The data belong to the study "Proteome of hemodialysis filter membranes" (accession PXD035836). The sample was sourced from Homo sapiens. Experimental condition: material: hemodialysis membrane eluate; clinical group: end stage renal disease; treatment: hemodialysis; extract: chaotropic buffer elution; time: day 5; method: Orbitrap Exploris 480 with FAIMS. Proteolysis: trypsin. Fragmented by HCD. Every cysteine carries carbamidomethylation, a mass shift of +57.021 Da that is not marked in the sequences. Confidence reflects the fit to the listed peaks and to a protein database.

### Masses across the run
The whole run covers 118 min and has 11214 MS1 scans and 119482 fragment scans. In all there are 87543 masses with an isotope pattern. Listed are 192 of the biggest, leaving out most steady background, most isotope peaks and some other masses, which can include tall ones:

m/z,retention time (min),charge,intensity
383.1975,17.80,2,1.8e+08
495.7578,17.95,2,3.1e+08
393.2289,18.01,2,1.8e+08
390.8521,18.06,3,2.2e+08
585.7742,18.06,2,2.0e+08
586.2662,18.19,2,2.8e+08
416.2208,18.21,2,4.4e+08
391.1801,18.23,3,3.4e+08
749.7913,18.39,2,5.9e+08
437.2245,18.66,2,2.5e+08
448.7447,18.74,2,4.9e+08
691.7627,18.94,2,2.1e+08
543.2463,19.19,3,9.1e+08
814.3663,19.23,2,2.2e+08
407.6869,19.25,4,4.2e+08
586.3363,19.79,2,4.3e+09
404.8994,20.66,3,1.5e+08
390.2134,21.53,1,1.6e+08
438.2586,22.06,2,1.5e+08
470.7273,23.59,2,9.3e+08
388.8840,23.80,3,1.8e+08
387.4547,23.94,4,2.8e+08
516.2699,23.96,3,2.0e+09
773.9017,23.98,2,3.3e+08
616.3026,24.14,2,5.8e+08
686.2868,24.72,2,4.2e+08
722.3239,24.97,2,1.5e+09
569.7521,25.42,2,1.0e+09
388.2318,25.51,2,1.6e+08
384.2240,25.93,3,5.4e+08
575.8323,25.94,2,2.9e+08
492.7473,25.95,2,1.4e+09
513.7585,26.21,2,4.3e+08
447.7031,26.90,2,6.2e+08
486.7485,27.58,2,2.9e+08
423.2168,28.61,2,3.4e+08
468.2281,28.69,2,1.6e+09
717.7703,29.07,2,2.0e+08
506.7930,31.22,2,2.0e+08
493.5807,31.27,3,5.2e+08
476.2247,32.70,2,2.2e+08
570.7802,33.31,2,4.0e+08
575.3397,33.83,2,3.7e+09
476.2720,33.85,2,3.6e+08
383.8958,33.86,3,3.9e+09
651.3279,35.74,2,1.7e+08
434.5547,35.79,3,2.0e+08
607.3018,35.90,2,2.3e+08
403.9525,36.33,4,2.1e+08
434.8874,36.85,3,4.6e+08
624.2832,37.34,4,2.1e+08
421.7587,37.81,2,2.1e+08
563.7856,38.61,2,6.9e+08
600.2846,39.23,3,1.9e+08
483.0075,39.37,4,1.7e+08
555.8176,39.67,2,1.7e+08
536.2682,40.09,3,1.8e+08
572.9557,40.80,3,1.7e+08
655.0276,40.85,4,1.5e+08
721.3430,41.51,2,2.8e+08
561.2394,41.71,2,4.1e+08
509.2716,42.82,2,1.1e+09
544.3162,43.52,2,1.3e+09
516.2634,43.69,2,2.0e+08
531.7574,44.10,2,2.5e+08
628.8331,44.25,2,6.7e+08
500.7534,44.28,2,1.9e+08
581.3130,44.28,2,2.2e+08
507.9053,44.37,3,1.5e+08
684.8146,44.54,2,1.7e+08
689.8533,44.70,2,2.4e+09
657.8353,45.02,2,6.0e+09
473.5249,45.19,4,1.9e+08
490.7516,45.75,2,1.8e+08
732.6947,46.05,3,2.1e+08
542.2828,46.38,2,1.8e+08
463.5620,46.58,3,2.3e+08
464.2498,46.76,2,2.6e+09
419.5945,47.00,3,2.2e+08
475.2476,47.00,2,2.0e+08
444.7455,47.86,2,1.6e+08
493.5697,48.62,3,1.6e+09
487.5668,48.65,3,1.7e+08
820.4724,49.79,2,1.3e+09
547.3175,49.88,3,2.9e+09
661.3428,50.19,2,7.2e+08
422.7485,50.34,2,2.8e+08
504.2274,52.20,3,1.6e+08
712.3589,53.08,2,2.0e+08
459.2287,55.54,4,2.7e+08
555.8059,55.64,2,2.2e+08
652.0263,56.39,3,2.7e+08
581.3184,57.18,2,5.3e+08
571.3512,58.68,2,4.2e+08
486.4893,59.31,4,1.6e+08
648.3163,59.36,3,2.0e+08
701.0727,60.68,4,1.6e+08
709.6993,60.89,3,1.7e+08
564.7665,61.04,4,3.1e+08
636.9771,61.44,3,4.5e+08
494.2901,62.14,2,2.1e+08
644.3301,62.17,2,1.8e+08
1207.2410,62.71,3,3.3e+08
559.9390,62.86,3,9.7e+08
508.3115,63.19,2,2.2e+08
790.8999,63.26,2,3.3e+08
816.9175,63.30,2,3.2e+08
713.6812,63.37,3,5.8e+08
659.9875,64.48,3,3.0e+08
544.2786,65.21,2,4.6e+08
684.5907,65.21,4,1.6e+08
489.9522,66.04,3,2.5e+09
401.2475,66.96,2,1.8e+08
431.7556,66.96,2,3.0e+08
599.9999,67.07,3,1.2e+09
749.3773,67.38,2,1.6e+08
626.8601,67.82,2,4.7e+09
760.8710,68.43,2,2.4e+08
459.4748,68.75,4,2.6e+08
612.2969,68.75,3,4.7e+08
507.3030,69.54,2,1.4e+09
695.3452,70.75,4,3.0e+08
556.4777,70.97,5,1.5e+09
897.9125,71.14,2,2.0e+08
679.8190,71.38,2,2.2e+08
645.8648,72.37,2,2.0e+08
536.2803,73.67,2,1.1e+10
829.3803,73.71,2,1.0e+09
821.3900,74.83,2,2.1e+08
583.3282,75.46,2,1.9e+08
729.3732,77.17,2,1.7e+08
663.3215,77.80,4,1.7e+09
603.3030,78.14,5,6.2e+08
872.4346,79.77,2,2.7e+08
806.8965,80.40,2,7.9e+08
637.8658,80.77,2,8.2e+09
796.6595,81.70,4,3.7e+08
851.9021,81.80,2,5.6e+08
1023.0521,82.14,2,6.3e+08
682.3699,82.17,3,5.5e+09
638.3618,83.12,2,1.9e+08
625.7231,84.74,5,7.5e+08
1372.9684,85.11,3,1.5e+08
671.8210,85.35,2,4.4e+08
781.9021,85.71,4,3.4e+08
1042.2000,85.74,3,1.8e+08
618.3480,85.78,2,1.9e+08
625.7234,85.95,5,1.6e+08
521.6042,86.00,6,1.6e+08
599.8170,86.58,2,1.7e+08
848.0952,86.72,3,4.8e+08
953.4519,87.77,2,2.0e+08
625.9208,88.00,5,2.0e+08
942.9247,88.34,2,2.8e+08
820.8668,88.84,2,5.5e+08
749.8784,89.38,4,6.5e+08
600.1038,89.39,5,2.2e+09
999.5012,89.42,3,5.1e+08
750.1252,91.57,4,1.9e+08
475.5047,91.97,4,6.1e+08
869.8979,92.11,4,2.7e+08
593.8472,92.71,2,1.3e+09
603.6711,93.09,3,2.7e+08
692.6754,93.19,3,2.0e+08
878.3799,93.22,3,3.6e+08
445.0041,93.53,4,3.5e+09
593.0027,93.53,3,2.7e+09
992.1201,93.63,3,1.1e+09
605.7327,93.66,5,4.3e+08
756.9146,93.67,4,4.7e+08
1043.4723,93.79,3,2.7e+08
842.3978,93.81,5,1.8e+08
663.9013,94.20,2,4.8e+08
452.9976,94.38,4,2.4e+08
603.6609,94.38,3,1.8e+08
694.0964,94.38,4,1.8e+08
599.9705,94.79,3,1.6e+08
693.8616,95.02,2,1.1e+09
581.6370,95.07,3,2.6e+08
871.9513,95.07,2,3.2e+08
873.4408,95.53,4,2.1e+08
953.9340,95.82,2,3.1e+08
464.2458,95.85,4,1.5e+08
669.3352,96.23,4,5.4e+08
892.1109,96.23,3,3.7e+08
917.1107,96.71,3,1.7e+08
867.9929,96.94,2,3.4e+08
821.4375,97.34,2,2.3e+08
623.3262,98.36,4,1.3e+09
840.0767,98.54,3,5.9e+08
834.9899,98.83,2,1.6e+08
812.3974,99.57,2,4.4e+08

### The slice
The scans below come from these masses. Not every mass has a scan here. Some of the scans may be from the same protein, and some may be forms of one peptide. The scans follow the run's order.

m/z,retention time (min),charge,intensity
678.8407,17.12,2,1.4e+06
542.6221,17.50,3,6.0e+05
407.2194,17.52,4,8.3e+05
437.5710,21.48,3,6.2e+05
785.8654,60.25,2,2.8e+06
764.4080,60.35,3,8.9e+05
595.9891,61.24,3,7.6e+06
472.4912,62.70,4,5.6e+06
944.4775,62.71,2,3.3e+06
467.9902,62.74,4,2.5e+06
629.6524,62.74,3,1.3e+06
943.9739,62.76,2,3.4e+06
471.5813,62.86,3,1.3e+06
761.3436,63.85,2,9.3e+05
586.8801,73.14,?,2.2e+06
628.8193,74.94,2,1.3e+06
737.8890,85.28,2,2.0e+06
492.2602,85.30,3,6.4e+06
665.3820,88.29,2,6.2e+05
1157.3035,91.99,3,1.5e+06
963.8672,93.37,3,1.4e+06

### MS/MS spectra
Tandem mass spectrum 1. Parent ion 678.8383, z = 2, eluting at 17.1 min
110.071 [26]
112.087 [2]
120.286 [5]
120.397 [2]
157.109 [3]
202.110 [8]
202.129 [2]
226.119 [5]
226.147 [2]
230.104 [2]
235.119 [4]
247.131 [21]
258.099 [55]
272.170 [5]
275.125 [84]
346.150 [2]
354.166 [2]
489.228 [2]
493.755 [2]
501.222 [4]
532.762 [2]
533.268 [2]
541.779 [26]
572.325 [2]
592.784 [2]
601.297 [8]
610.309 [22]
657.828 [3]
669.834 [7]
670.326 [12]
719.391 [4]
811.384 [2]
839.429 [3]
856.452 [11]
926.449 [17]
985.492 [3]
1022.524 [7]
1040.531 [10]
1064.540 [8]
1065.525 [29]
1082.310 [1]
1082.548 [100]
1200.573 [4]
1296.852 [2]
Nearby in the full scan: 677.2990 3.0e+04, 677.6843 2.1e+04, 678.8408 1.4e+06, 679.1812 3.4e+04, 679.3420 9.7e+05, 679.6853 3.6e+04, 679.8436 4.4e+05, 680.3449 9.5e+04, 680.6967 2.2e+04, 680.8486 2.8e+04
Match: HHPEHFSGRPR
Posterior probability: 0.99
Other possibilities: -
Fragment ions: 1082.548 = y9 | 275.125 = b2 | 1065.525 = y9-NH3 | 541.779 = y9^2+ | 110.071 = imm H | 610.309 = y10^2+ | 247.131 = a2 | 670.326 = p-NH3^2+ | 856.452 = y7 | 601.297 = y10-H2O^2+ | 1064.540 = y9-H2O | 669.834 = p-H2O^2+ | 272.170 = y2 | 235.119 = internal HP | 501.222 = b4 | 719.391 = y6 | 985.492 = y8 | 839.429 = y7-NH3 | 157.109 = y1-H2O | 572.325 = y5 | 112.087 = imm R-NH3 | 354.166 = b3-H2O | 533.268 = y9-NH3^2+ | 532.762 = y9-H2O^2+

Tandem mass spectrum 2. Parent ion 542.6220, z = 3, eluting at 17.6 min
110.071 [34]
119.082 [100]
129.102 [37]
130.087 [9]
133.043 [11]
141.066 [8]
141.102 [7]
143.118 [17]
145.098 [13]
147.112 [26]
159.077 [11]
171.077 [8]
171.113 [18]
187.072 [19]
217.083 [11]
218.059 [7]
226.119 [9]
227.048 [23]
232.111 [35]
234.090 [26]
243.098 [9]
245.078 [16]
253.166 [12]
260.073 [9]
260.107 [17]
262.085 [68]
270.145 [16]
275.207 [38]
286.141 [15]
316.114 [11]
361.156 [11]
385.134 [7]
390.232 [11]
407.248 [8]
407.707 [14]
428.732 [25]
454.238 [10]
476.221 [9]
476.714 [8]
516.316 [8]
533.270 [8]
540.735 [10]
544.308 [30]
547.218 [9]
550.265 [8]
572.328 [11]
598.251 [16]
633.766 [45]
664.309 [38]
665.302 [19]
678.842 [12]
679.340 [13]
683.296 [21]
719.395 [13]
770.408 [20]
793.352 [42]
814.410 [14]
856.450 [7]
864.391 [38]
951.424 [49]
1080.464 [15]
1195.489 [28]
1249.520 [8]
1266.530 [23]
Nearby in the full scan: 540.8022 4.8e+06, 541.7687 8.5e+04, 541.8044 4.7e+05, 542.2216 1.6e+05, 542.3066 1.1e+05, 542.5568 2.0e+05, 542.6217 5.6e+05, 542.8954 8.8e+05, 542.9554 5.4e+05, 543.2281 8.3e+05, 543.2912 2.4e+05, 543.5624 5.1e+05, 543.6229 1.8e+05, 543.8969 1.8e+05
Relative to scan 1, the neutral mass is about 269.18 Da heavier. The peaks in common include scan 1's y5, y6 and y7. Shifted by that mass: that scan's b2 to 544.308 (b4 here), b4 to 770.408 (b6 here).
Match: IRHHPEHFSGRPR
Posterior probability: 0.99
Other possibilities: -
Fragment ions: 110.071 = imm H | 544.308 = b4 | 428.732 = y7^2+ | 770.408 = b6 | 679.340 = y11^2+ isotope | 719.395 = y6 | 253.166 = b2-NH3 | 678.842 = y11^2+ | 572.328 = y5 | 390.232 = b3-NH3 | 454.238 = b7^2+ | 516.316 = a4 | 407.248 = b3 | 533.270 = y9-NH3^2+ | 856.450 = y7

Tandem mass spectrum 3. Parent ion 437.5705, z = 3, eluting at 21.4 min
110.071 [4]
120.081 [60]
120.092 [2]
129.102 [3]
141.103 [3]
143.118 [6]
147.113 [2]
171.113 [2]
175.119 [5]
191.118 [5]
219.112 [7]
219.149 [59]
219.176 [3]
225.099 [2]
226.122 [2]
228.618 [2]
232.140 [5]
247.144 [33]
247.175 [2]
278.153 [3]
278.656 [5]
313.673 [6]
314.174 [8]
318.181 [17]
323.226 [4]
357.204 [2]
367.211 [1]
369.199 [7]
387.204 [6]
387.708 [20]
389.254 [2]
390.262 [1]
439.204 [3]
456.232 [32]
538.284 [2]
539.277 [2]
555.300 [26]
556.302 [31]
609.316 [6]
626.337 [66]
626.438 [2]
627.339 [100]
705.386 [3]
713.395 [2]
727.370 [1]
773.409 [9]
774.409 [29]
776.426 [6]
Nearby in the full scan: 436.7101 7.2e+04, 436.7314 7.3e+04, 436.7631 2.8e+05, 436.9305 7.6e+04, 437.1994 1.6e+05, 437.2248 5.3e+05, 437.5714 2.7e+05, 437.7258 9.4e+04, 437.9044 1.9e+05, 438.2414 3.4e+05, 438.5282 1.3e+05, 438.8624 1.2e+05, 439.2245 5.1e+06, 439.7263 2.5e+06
Match: YFKVFAVSHGR
Posterior probability: 0.99
Other possibilities: -
Fragment ions: 626.337 = y6 | 120.081 = imm F | 456.232 = y4 | 555.300 = y5 | 318.181 = internal VFA | 773.409 = y7 | 369.199 = y3 | 609.316 = y6-NH3 | 387.204 = y7^2+ | 313.673 = y6^2+ | 175.119 = y1 | 232.140 = y2 | 110.071 = imm H | 439.204 = y4-NH3 | 278.153 = y5^2+ | 228.618 = y4^2+

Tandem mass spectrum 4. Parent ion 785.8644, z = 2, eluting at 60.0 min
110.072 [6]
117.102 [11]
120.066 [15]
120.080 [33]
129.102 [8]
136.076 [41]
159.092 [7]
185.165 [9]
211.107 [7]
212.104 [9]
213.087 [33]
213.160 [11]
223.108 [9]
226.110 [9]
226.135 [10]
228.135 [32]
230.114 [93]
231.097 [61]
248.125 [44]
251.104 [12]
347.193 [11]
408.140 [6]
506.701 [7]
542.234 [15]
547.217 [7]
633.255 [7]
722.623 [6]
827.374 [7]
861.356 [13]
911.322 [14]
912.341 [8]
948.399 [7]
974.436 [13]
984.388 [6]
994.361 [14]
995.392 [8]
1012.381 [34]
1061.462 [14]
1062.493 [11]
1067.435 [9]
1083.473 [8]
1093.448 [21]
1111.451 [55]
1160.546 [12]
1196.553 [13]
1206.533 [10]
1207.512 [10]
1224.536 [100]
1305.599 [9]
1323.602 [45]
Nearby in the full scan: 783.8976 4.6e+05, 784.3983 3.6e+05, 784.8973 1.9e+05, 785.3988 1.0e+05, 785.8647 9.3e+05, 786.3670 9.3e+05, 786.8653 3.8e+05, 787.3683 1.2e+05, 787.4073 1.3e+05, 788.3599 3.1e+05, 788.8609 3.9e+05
Match: YSFCTDHTVLVQT
Posterior probability: 0.99
Other possibilities: -
Fragment ions: 1224.536 = b10 | 230.114 = y2-H2O | 231.097 = y2-NH3 | 1111.451 = b9 | 1323.602 = b11 | 248.125 = y2 | 136.076 = imm Y | 1012.381 = b8 | 120.080 = imm F | 228.135 = internal VQ | 1093.448 = b9-H2O | 120.066 = y1 | 911.322 = b7 | 994.361 = b8-H2O | 251.104 = b2 | 213.160 = internal VL | 347.193 = y3 | 1206.533 = b10-H2O | 223.108 = a2 | 185.165 = internal VL-CO | 1305.599 = b11-H2O | 547.217 = b9-H2O^2+ | 506.701 = b8^2+ | 984.388 = a8 | 110.072 = imm H

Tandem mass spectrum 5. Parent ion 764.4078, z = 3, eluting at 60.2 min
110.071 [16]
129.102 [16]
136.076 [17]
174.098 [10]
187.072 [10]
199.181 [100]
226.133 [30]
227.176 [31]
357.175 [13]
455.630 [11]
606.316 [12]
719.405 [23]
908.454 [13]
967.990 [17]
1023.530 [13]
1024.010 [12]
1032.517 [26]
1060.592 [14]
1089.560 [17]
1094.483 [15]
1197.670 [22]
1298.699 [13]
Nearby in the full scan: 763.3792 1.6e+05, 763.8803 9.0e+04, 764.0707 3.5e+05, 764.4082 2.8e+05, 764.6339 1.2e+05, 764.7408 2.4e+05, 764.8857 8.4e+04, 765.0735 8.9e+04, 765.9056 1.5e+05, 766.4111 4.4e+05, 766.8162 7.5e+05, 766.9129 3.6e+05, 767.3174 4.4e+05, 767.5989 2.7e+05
Match: ILEDGSIYTTHDLILSSERK at M+1
Posterior probability: 0.90
Other possibilities: -
Fragment ions: 199.181 = a2 | 227.176 = b2 | 1032.517 = y18^2+ | 719.405 = y6 | 1197.670 = y10 | 967.990 = y17^2+ | 136.076 = imm Y | 129.102 = y1-H2O | 110.071 = imm H | 1060.592 = y9 | 1298.699 = y11 | 1023.530 = y18-H2O^2+ | 606.316 = y5 | 1024.010 = y18-NH3^2+

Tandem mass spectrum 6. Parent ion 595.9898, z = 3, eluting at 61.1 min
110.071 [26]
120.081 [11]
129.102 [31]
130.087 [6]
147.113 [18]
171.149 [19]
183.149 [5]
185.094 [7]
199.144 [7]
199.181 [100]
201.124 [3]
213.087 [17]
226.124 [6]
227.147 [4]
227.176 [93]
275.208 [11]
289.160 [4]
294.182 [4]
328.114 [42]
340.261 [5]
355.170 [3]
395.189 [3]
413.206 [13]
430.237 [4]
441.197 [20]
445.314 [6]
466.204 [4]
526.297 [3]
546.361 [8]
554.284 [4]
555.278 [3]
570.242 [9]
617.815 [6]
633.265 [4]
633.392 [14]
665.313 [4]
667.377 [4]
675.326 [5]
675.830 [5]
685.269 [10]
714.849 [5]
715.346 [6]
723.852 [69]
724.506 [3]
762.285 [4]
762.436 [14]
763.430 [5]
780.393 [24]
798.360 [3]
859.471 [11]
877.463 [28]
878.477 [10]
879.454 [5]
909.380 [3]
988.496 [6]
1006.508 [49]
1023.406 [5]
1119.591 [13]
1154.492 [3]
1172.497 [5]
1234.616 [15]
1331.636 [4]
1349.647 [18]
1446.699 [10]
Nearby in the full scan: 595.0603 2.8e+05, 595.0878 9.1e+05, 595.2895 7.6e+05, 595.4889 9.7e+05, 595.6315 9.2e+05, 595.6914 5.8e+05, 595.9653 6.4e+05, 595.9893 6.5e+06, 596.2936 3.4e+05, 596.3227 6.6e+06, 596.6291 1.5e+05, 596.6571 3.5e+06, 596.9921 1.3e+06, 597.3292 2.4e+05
Match: ILLPDDIEDESTGLKK
Posterior probability: 0.99
Other possibilities: -
Fragment ions: 199.181 = a2 | 227.176 = b2 | 723.852 = y13^2+ | 1006.508 = y9 | 328.114 = internal PDD | 129.102 = y1-H2O | 877.463 = y8 | 780.393 = y14^2+ | 441.197 = internal LPDD | 147.113 = y1 | 1349.647 = y12 | 213.087 = internal PD | 1234.616 = y11 | 633.392 = y6 | 762.436 = y7 | 1119.591 = y10 | 275.208 = y2 | 1446.699 = y13 | 685.269 = internal PDDIED | 570.242 = internal PDDIE | 546.361 = y5 | 185.094 = internal PD-CO | 445.314 = y4 | 715.346 = y13-NH3^2+ | 130.087 = y1-NH3 | 617.815 = y11^2+ | 988.496 = y9-H2O | 340.261 = b3 | 714.849 = y13-H2O^2+ | 675.830 = y12^2+ isotope | 675.326 = y12^2+ | 1331.636 = y12-H2O

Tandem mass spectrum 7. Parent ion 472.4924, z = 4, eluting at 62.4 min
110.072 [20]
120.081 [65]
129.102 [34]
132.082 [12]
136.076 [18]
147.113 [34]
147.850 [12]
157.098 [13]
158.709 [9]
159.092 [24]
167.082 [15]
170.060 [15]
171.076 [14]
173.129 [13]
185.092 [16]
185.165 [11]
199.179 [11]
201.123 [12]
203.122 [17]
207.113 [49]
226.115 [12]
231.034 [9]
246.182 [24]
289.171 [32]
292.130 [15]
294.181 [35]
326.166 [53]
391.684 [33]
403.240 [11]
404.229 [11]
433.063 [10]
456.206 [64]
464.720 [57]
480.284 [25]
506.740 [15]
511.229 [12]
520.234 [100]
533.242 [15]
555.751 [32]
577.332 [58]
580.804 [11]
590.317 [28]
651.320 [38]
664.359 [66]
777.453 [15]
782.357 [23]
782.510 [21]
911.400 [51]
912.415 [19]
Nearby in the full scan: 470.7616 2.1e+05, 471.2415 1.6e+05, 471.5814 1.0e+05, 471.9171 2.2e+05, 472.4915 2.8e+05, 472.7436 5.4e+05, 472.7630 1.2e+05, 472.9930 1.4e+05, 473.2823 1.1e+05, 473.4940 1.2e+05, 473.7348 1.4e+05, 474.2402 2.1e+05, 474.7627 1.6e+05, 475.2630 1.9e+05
Match: HRLEDMEQALSPSVFK
Posterior probability: 0.99
Other possibilities: -
Fragment ions: 520.234 = b8^2+ | 664.359 = y6 | 120.081 = imm F | 456.206 = b7^2+ | 577.332 = y5 | 326.166 = b5^2+ | 911.400 = b7 | 651.320 = b5 | 294.181 = y2 | 129.102 = y1-H2O | 147.113 = y1 | 391.684 = b6^2+ | 289.171 = y5^2+ | 555.751 = b9^2+ | 480.284 = y4 | 782.357 = b6 | 110.072 = imm H | 185.092 = internal SP | 777.453 = y7 | 167.082 = internal SP-H2O | 173.129 = internal LS-CO | 157.098 = internal SP-CO | 201.123 = internal LS | 511.229 = b8-H2O^2+

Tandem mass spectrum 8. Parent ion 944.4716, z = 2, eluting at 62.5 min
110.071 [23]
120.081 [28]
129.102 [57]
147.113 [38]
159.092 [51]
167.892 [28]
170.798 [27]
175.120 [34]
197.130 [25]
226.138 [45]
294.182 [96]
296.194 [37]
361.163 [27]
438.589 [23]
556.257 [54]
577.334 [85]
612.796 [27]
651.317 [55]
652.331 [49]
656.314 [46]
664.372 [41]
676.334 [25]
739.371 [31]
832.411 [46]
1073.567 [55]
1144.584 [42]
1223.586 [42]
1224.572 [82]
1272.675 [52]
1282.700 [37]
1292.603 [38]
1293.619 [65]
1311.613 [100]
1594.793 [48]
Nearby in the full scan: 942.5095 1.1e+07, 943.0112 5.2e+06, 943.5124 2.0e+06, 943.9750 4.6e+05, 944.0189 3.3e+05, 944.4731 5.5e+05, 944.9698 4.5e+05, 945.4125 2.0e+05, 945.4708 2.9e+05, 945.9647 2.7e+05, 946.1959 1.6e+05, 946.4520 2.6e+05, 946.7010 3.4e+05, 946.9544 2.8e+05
Compared with scan 7, the neutral mass is about 0.99 Da heavier. The peaks in common include that scan's b5, y1, y2, y5 and y6. Moved by the same mass, divided by the ion's charge: that scan's b9^2+ to 556.257.
Match: HRLEDMEQ[Deamidated]ALSPSVFK
Posterior probability: 0.80
Other possibilities: -
Fragment ions: 1311.613 = b11 | 294.182 = y2 | 577.334 = y5 | 1224.572 = b10 | 1293.619 = b11-H2O | 129.102 = y1-H2O | 651.317 = b5 | 556.257 = b9^2+ | 1594.793 = y14 | 656.314 = b11^2+ | 664.372 = y6 | 147.113 = y1 | 120.081 = imm F | 612.796 = b10^2+ | 110.071 = imm H

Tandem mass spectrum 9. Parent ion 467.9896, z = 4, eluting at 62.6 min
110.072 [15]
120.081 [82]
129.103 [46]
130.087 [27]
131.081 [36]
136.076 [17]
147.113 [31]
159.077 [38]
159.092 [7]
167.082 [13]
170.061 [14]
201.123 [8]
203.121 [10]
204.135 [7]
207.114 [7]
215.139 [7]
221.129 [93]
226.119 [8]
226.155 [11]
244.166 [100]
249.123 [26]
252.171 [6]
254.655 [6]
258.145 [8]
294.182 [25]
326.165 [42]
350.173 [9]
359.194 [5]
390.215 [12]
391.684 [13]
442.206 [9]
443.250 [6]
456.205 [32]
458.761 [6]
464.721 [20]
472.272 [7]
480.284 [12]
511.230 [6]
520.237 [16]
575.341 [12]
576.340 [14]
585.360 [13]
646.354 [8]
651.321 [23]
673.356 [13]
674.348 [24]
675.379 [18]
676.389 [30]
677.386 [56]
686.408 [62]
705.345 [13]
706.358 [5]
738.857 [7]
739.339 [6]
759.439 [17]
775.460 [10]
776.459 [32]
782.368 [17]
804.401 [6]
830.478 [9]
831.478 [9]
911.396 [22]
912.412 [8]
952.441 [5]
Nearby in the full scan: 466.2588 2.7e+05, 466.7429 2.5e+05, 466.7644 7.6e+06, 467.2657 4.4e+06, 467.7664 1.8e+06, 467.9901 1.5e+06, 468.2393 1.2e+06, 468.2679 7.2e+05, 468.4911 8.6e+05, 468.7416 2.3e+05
Against scan 7, the neutral mass is about 18.01 Da lighter. The peaks in common include scan 7's b6, b6^2+, b7, b7^2+, b8^2+, y1, y2 and y4. Moved by the same mass: that scan's y6 to 646.354, y7 to 759.439.
Match: HRLEDMEQALS[Dehydrated]PSVFK
Posterior probability: 0.75
Other possibilities: HRLEDMEQALSPS[Dehydrated]VFK - 0.10
Same sequence; the site is what is uncertain.
Fragment ions under the best match: 120.081 = imm F | 129.103 = y1-H2O | 326.165 = b5^2+ | 456.205 = b7^2+ | 147.113 = y1 | 130.087 = y1-NH3 | 294.182 = y2 | 651.321 = b5 | 911.396 = b7 | 759.439 = y7 | 782.368 = b6 | 520.237 = b8^2+ | 110.072 = imm H | 391.684 = b6^2+ | 480.284 = y4 | 831.478 = y8 isotope | 830.478 = y8 | 646.354 = y6 | 738.857 = b13^2+ | 511.230 = b8-H2O^2+

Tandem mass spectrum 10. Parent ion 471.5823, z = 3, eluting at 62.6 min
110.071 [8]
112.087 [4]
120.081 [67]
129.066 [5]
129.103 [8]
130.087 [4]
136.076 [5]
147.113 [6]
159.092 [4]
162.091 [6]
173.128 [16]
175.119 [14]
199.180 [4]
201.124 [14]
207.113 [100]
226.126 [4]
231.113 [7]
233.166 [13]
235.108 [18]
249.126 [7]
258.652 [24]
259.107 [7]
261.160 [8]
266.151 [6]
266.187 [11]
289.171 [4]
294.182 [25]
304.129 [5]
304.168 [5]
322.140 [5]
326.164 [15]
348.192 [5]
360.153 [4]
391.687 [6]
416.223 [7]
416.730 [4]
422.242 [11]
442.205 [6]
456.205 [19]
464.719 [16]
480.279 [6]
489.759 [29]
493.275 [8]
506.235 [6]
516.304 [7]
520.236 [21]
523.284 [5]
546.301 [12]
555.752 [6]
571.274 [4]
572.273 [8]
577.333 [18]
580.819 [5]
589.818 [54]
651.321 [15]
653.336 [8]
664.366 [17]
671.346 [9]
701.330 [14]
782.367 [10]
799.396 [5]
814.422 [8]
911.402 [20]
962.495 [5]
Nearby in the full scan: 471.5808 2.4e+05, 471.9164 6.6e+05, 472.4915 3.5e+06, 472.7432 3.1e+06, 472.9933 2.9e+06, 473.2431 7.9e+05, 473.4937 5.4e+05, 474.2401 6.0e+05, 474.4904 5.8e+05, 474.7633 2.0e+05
Match: SFSIFLSDGQRR
Posterior probability: 0.99
Other possibilities: -
Fragment ions: 207.113 = a2 | 120.081 = imm F | 589.818 = y10^2+ | 489.759 = y8^2+ | 258.652 = y4^2+ | 235.108 = b2 | 173.128 = internal SI-CO | 175.119 = y1 | 701.330 = y6-NH3 | 201.124 = internal SI | 233.166 = internal IF-CO | 546.301 = y9^2+ | 814.422 = y7-NH3 | 261.160 = internal IF | 416.223 = y7^2+ | 516.304 = y4 | 348.192 = internal FSI | 322.140 = b3 | 304.129 = b3-H2O | 580.819 = y10-H2O^2+ | 112.087 = imm R-NH3
Apparently also in the isolation window: HRLEDMEQALSPSVFK, 4+, precursor 472.49. Ions: 147.113 = y1 | 294.182 = y2 | 480.279 = y4 | 577.333 = y5 | 651.321 = b5 | 664.366 = y6 | 911.402 = b7

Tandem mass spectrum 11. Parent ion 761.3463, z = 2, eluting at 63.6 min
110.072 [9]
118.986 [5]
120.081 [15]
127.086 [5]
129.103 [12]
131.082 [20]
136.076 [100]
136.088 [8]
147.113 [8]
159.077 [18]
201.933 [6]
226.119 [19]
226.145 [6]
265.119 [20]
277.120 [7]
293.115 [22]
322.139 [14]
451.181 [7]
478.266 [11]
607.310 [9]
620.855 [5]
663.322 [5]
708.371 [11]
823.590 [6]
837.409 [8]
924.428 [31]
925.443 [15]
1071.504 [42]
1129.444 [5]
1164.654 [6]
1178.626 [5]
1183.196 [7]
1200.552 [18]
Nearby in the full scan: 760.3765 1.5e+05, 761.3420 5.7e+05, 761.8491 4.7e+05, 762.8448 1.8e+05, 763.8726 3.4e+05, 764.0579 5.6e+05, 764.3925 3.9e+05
Match: SAYEFSETESMLK
Posterior probability: 0.99
Other possibilities: -
Fragment ions: 136.076 = imm Y | 1071.504 = y9 | 924.428 = y8 | 293.115 = internal YE | 265.119 = internal YE-CO | 131.082 = a2 | 1200.552 = y10 | 159.077 = b2 | 120.081 = imm F | 322.139 = b3 | 129.103 = y1-H2O | 478.266 = y4 | 708.371 = y6 | 607.310 = y5 | 147.113 = y1 | 837.409 = y7 | 451.181 = b4 | 277.120 = internal EF

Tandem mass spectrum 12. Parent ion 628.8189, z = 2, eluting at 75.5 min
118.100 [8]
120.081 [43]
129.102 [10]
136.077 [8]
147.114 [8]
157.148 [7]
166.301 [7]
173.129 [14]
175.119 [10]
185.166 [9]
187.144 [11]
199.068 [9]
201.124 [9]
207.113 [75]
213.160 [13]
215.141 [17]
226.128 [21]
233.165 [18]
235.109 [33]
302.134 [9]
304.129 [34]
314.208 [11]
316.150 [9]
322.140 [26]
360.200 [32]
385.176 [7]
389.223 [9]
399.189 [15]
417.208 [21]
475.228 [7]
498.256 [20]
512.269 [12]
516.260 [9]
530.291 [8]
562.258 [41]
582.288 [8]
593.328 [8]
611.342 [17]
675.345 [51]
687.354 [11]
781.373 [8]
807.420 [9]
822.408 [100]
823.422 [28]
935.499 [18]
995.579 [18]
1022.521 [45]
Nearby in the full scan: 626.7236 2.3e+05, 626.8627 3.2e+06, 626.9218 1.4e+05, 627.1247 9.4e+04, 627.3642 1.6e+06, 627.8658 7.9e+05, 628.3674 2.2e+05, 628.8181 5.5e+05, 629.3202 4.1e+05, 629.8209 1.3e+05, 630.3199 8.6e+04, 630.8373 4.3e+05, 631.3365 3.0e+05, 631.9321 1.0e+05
Against scan 10, this peptide measures about 156.10 Da lighter. Recurring here: scan 10's b2, b3 and y1. Moved by the same mass: that scan's y4 to 360.200 (y3 here).
Match: SFSIFLSDGQR
Posterior probability: 0.99
Other possibilities: -
Fragment ions: 822.408 = y7 | 207.113 = a2 | 675.345 = y6 | 1022.521 = y9 | 120.081 = imm F | 562.258 = y5 | 304.129 = b3-H2O | 235.109 = b2 | 360.200 = y3 | 322.140 = b3 | 417.208 = b4-H2O | 935.499 = y8 | 173.129 = internal SI-CO | 175.119 = y1 | 201.124 = internal SI | 316.150 = internal LSD | 582.288 = b5 | 475.228 = y4

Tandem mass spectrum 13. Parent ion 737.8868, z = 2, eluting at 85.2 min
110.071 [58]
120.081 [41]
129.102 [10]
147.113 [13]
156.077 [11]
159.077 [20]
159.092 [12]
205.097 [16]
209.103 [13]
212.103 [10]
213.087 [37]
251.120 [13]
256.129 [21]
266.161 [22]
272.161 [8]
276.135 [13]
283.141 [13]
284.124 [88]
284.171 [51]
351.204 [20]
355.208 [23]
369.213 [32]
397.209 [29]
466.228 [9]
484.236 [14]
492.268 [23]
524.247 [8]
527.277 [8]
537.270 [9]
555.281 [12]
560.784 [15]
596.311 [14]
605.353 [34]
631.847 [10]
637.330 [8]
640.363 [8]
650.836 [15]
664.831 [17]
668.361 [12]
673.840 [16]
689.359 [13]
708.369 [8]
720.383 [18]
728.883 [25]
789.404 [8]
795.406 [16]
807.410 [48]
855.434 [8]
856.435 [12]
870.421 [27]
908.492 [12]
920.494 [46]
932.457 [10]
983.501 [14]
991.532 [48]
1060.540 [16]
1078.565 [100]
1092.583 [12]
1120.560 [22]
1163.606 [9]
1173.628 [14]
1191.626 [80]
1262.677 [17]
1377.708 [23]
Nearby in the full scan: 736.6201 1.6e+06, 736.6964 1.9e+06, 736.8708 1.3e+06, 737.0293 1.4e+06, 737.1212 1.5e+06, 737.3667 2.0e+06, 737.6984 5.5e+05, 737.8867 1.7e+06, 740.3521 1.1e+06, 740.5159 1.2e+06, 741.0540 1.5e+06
Match: PGALSELSDLHAHK
Posterior probability: 0.99
Other possibilities: -
Fragment ions: 110.071 = imm H | 284.171 = y2 | 807.410 = y7 | 920.494 = y8 | 605.353 = y5 | 870.421 = b9 | 728.883 = p-H2O^2+ | 355.208 = y3 | 492.268 = y4 | 1377.708 = y13 | 266.161 = y2-H2O | 1120.560 = b11 | 720.383 = y6 | 664.831 = b13^2+ | 560.784 = b11^2+ | 983.501 = b10 | 147.113 = y1 | 689.359 = y13^2+ | 555.281 = b6 | 668.361 = b7 | 129.102 = y1-H2O | 537.270 = b6-H2O | 272.161 = internal ALS | 789.404 = y7-H2O | 640.363 = a7

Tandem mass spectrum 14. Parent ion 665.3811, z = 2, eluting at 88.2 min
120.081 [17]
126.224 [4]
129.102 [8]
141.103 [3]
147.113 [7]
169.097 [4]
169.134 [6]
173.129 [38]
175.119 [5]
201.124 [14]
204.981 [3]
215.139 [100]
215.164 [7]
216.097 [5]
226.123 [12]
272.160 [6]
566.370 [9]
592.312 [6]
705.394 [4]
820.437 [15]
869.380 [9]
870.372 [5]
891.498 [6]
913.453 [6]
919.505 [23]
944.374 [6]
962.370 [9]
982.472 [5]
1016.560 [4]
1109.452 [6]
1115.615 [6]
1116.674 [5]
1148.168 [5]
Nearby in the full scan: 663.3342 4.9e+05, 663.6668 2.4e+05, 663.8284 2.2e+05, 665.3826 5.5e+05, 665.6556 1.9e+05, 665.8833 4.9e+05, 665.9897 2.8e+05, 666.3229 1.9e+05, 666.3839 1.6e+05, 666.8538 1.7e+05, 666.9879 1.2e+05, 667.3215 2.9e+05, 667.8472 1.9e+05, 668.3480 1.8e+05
Match: GHAVNLLDVPVPV
Posterior probability: 0.99
Other possibilities: -
Fragment ions: 215.139 = y2 | 919.505 = b9 | 820.437 = b8 | 1115.615 = b11 | 592.312 = b6 | 1016.560 = b10 | 705.394 = b7

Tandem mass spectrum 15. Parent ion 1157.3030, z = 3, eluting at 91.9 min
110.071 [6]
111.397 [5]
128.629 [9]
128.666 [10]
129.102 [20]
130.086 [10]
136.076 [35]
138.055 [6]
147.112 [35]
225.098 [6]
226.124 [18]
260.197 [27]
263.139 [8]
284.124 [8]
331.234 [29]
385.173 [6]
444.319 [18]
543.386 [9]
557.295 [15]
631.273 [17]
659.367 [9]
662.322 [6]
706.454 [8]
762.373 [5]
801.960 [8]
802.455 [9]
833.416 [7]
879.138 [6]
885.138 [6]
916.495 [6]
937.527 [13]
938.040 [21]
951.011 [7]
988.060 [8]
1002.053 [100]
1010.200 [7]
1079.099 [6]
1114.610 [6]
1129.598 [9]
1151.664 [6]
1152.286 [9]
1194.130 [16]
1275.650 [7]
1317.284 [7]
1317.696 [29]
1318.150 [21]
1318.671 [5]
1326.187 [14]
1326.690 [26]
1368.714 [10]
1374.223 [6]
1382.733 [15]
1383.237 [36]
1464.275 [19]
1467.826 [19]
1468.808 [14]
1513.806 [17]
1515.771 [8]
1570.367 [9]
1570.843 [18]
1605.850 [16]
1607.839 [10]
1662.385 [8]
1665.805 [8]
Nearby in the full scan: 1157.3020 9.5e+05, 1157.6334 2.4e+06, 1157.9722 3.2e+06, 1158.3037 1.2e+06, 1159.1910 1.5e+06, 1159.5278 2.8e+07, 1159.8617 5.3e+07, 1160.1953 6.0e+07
Match: EVVPRPRPGVTEATITGLEPGTEYTIYVIALK
Posterior probability: 0.90
Other possibilities: -
Fragment ions: 1002.053 = b19^2+ | 1383.237 = b26^2+ isotope | 136.076 = imm Y | 147.112 = y1 | 1317.696 = b25-NH3^2+ | 331.234 = y3 | 260.197 = y2 | 1326.690 = b25^2+ isotope | 129.102 = y1-H2O | 1464.275 = b27^2+ | 1467.826 = y13 | 444.319 = y4 | 1513.806 = b28^2+ | 1605.850 = b30^2+ | 1194.130 = b23^2+ | 1382.733 = b26^2+ | 1326.187 = b25^2+ | 937.527 = b18^2+ | 130.086 = y1-NH3 | 543.386 = y5 | 659.367 = b12^2+ | 1570.367 = b29^2+ | 802.455 = b15^2+ isotope | 1129.598 = b22^2+ | 284.124 = internal EPG | 1662.385 = b31^2+ | 706.454 = y6 | 263.139 = internal YV | 801.960 = b15^2+ | 1275.650 = b24^2+ | 1374.223 = b26-NH3^2+ | 385.173 = internal EPGT | 1079.099 = b21^2+

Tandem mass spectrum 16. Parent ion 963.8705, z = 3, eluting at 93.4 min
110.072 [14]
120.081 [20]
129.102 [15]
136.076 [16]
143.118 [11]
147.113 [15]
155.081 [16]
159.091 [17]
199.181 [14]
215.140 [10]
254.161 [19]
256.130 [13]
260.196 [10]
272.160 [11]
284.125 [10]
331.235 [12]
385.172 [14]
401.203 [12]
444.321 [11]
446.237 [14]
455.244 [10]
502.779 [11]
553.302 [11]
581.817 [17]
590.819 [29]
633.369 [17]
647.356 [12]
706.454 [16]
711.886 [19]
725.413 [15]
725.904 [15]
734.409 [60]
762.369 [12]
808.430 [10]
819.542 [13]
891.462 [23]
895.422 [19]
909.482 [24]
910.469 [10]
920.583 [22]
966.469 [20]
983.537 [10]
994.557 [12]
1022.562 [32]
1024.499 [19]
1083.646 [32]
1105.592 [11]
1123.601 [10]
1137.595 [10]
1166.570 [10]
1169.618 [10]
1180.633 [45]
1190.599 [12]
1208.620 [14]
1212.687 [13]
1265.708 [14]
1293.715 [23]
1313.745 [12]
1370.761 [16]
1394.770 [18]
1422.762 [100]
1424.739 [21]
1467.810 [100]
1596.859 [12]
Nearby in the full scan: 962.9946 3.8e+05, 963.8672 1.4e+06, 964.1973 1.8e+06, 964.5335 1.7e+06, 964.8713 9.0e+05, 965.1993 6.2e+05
Relative to scan 15, the neutral mass is about 580.30 Da lighter. Shared peaks include scan 15's y1, y2, y3, y4, y6 and y13.
Match: PRPGVTEATITGLEPGTEYTIYVIALK
Posterior probability: 0.90
Other possibilities: -
Fragment ions: 1422.762 = b14 | 1467.810 = y13 | 734.409 = y13^2+ | 1180.633 = b12 | 1083.646 = y9 | 1022.562 = b10 | 590.819 = b12^2+ | 909.482 = b9 | 1293.715 = b13 | 891.462 = b9-H2O | 920.583 = y8 | 711.886 = b14^2+ | 254.161 = b2 | 1394.770 = a14 | 581.817 = b12-H2O^2+ | 1370.761 = y12 | 706.454 = y6 | 136.076 = imm Y | 155.081 = internal PG | 129.102 = y1-H2O | 725.413 = y13-H2O^2+ | 725.904 = y13-NH3^2+ | 147.113 = y1 | 446.237 = b9-H2O^2+ | 385.172 = internal EPGT | 256.130 = internal PGT | 819.542 = y7 | 1212.687 = y10 | 647.356 = b13^2+ | 331.235 = y3 | 1313.745 = y11 | 1596.859 = y14 | 401.203 = internal VTEA | 553.302 = b11-H2O^2+ | 502.779 = b10-H2O^2+ | 272.160 = internal ITG | 444.321 = y4 | 1105.592 = b11-H2O | 455.244 = b9^2+ | 284.125 = internal EPG | 808.430 = b8 | 215.140 = internal TI | 260.196 = y2 | 1123.601 = b11

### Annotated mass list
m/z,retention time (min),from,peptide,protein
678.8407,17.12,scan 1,HHPEHFSGRPR,FN1
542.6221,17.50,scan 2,IRHHPEHFSGRPR,FN1
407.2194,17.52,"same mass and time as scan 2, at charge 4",IRHHPEHFSGRPR,FN1
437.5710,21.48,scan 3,YFKVFAVSHGR,FN1
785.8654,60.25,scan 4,YSFCTDHTVLVQT,FN1
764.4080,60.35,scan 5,ILEDGSIYTTHDLILSSERK at M+1,"DSC1, a contaminant"
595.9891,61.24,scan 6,ILLPDDIEDESTGLKK,SERPINB1
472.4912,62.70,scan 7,HRLEDMEQALSPSVFK,SERPING1
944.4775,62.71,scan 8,HRLEDMEQ[Deamidated]ALSPSVFK (uncertain),"SERPING1, if the peptide is right"
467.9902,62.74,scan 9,HRLEDMEQALS[Dehydrated]PSVFK (site uncertain),SERPING1
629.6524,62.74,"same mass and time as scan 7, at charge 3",HRLEDMEQALSPSVFK,SERPING1
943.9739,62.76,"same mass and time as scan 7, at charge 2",HRLEDMEQALSPSVFK,SERPING1
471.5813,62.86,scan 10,SFSIFLSDGQRR,"DSC1, a contaminant"
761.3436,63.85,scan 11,SAYEFSETESMLK,LTA4H
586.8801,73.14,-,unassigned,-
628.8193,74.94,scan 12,SFSIFLSDGQR,"DSC1, a contaminant"
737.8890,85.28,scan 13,PGALSELSDLHAHK,"HBA of Bos taurus (or a close relative), a contaminant"
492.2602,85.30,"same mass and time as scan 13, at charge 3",PGALSELSDLHAHK,"HBA of Bos taurus (or a close relative), a contaminant"
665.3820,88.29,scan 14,GHAVNLLDVPVPV,DNM1L
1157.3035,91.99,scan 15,EVVPRPRPGVTEATITGLEPGTEYTIYVIALK,FN1
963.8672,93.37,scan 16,PRPGVTEATITGLEPGTEYTIYVIALK,FN1

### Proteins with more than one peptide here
- Scans 1, 2, 3, 4, 15 and 16: 6 peptides of Fibronectin (FN1, P02751). These scans cover residues 398-410, 974-984, 1481-1493 and 2037-2068 of its 2477 residues.
- Scans 5, 10 and 12: 3 peptides of Desmocollin-1 (DSC1, Q08554), a common contaminant. These scans cover residues 71-102 of its 894 residues.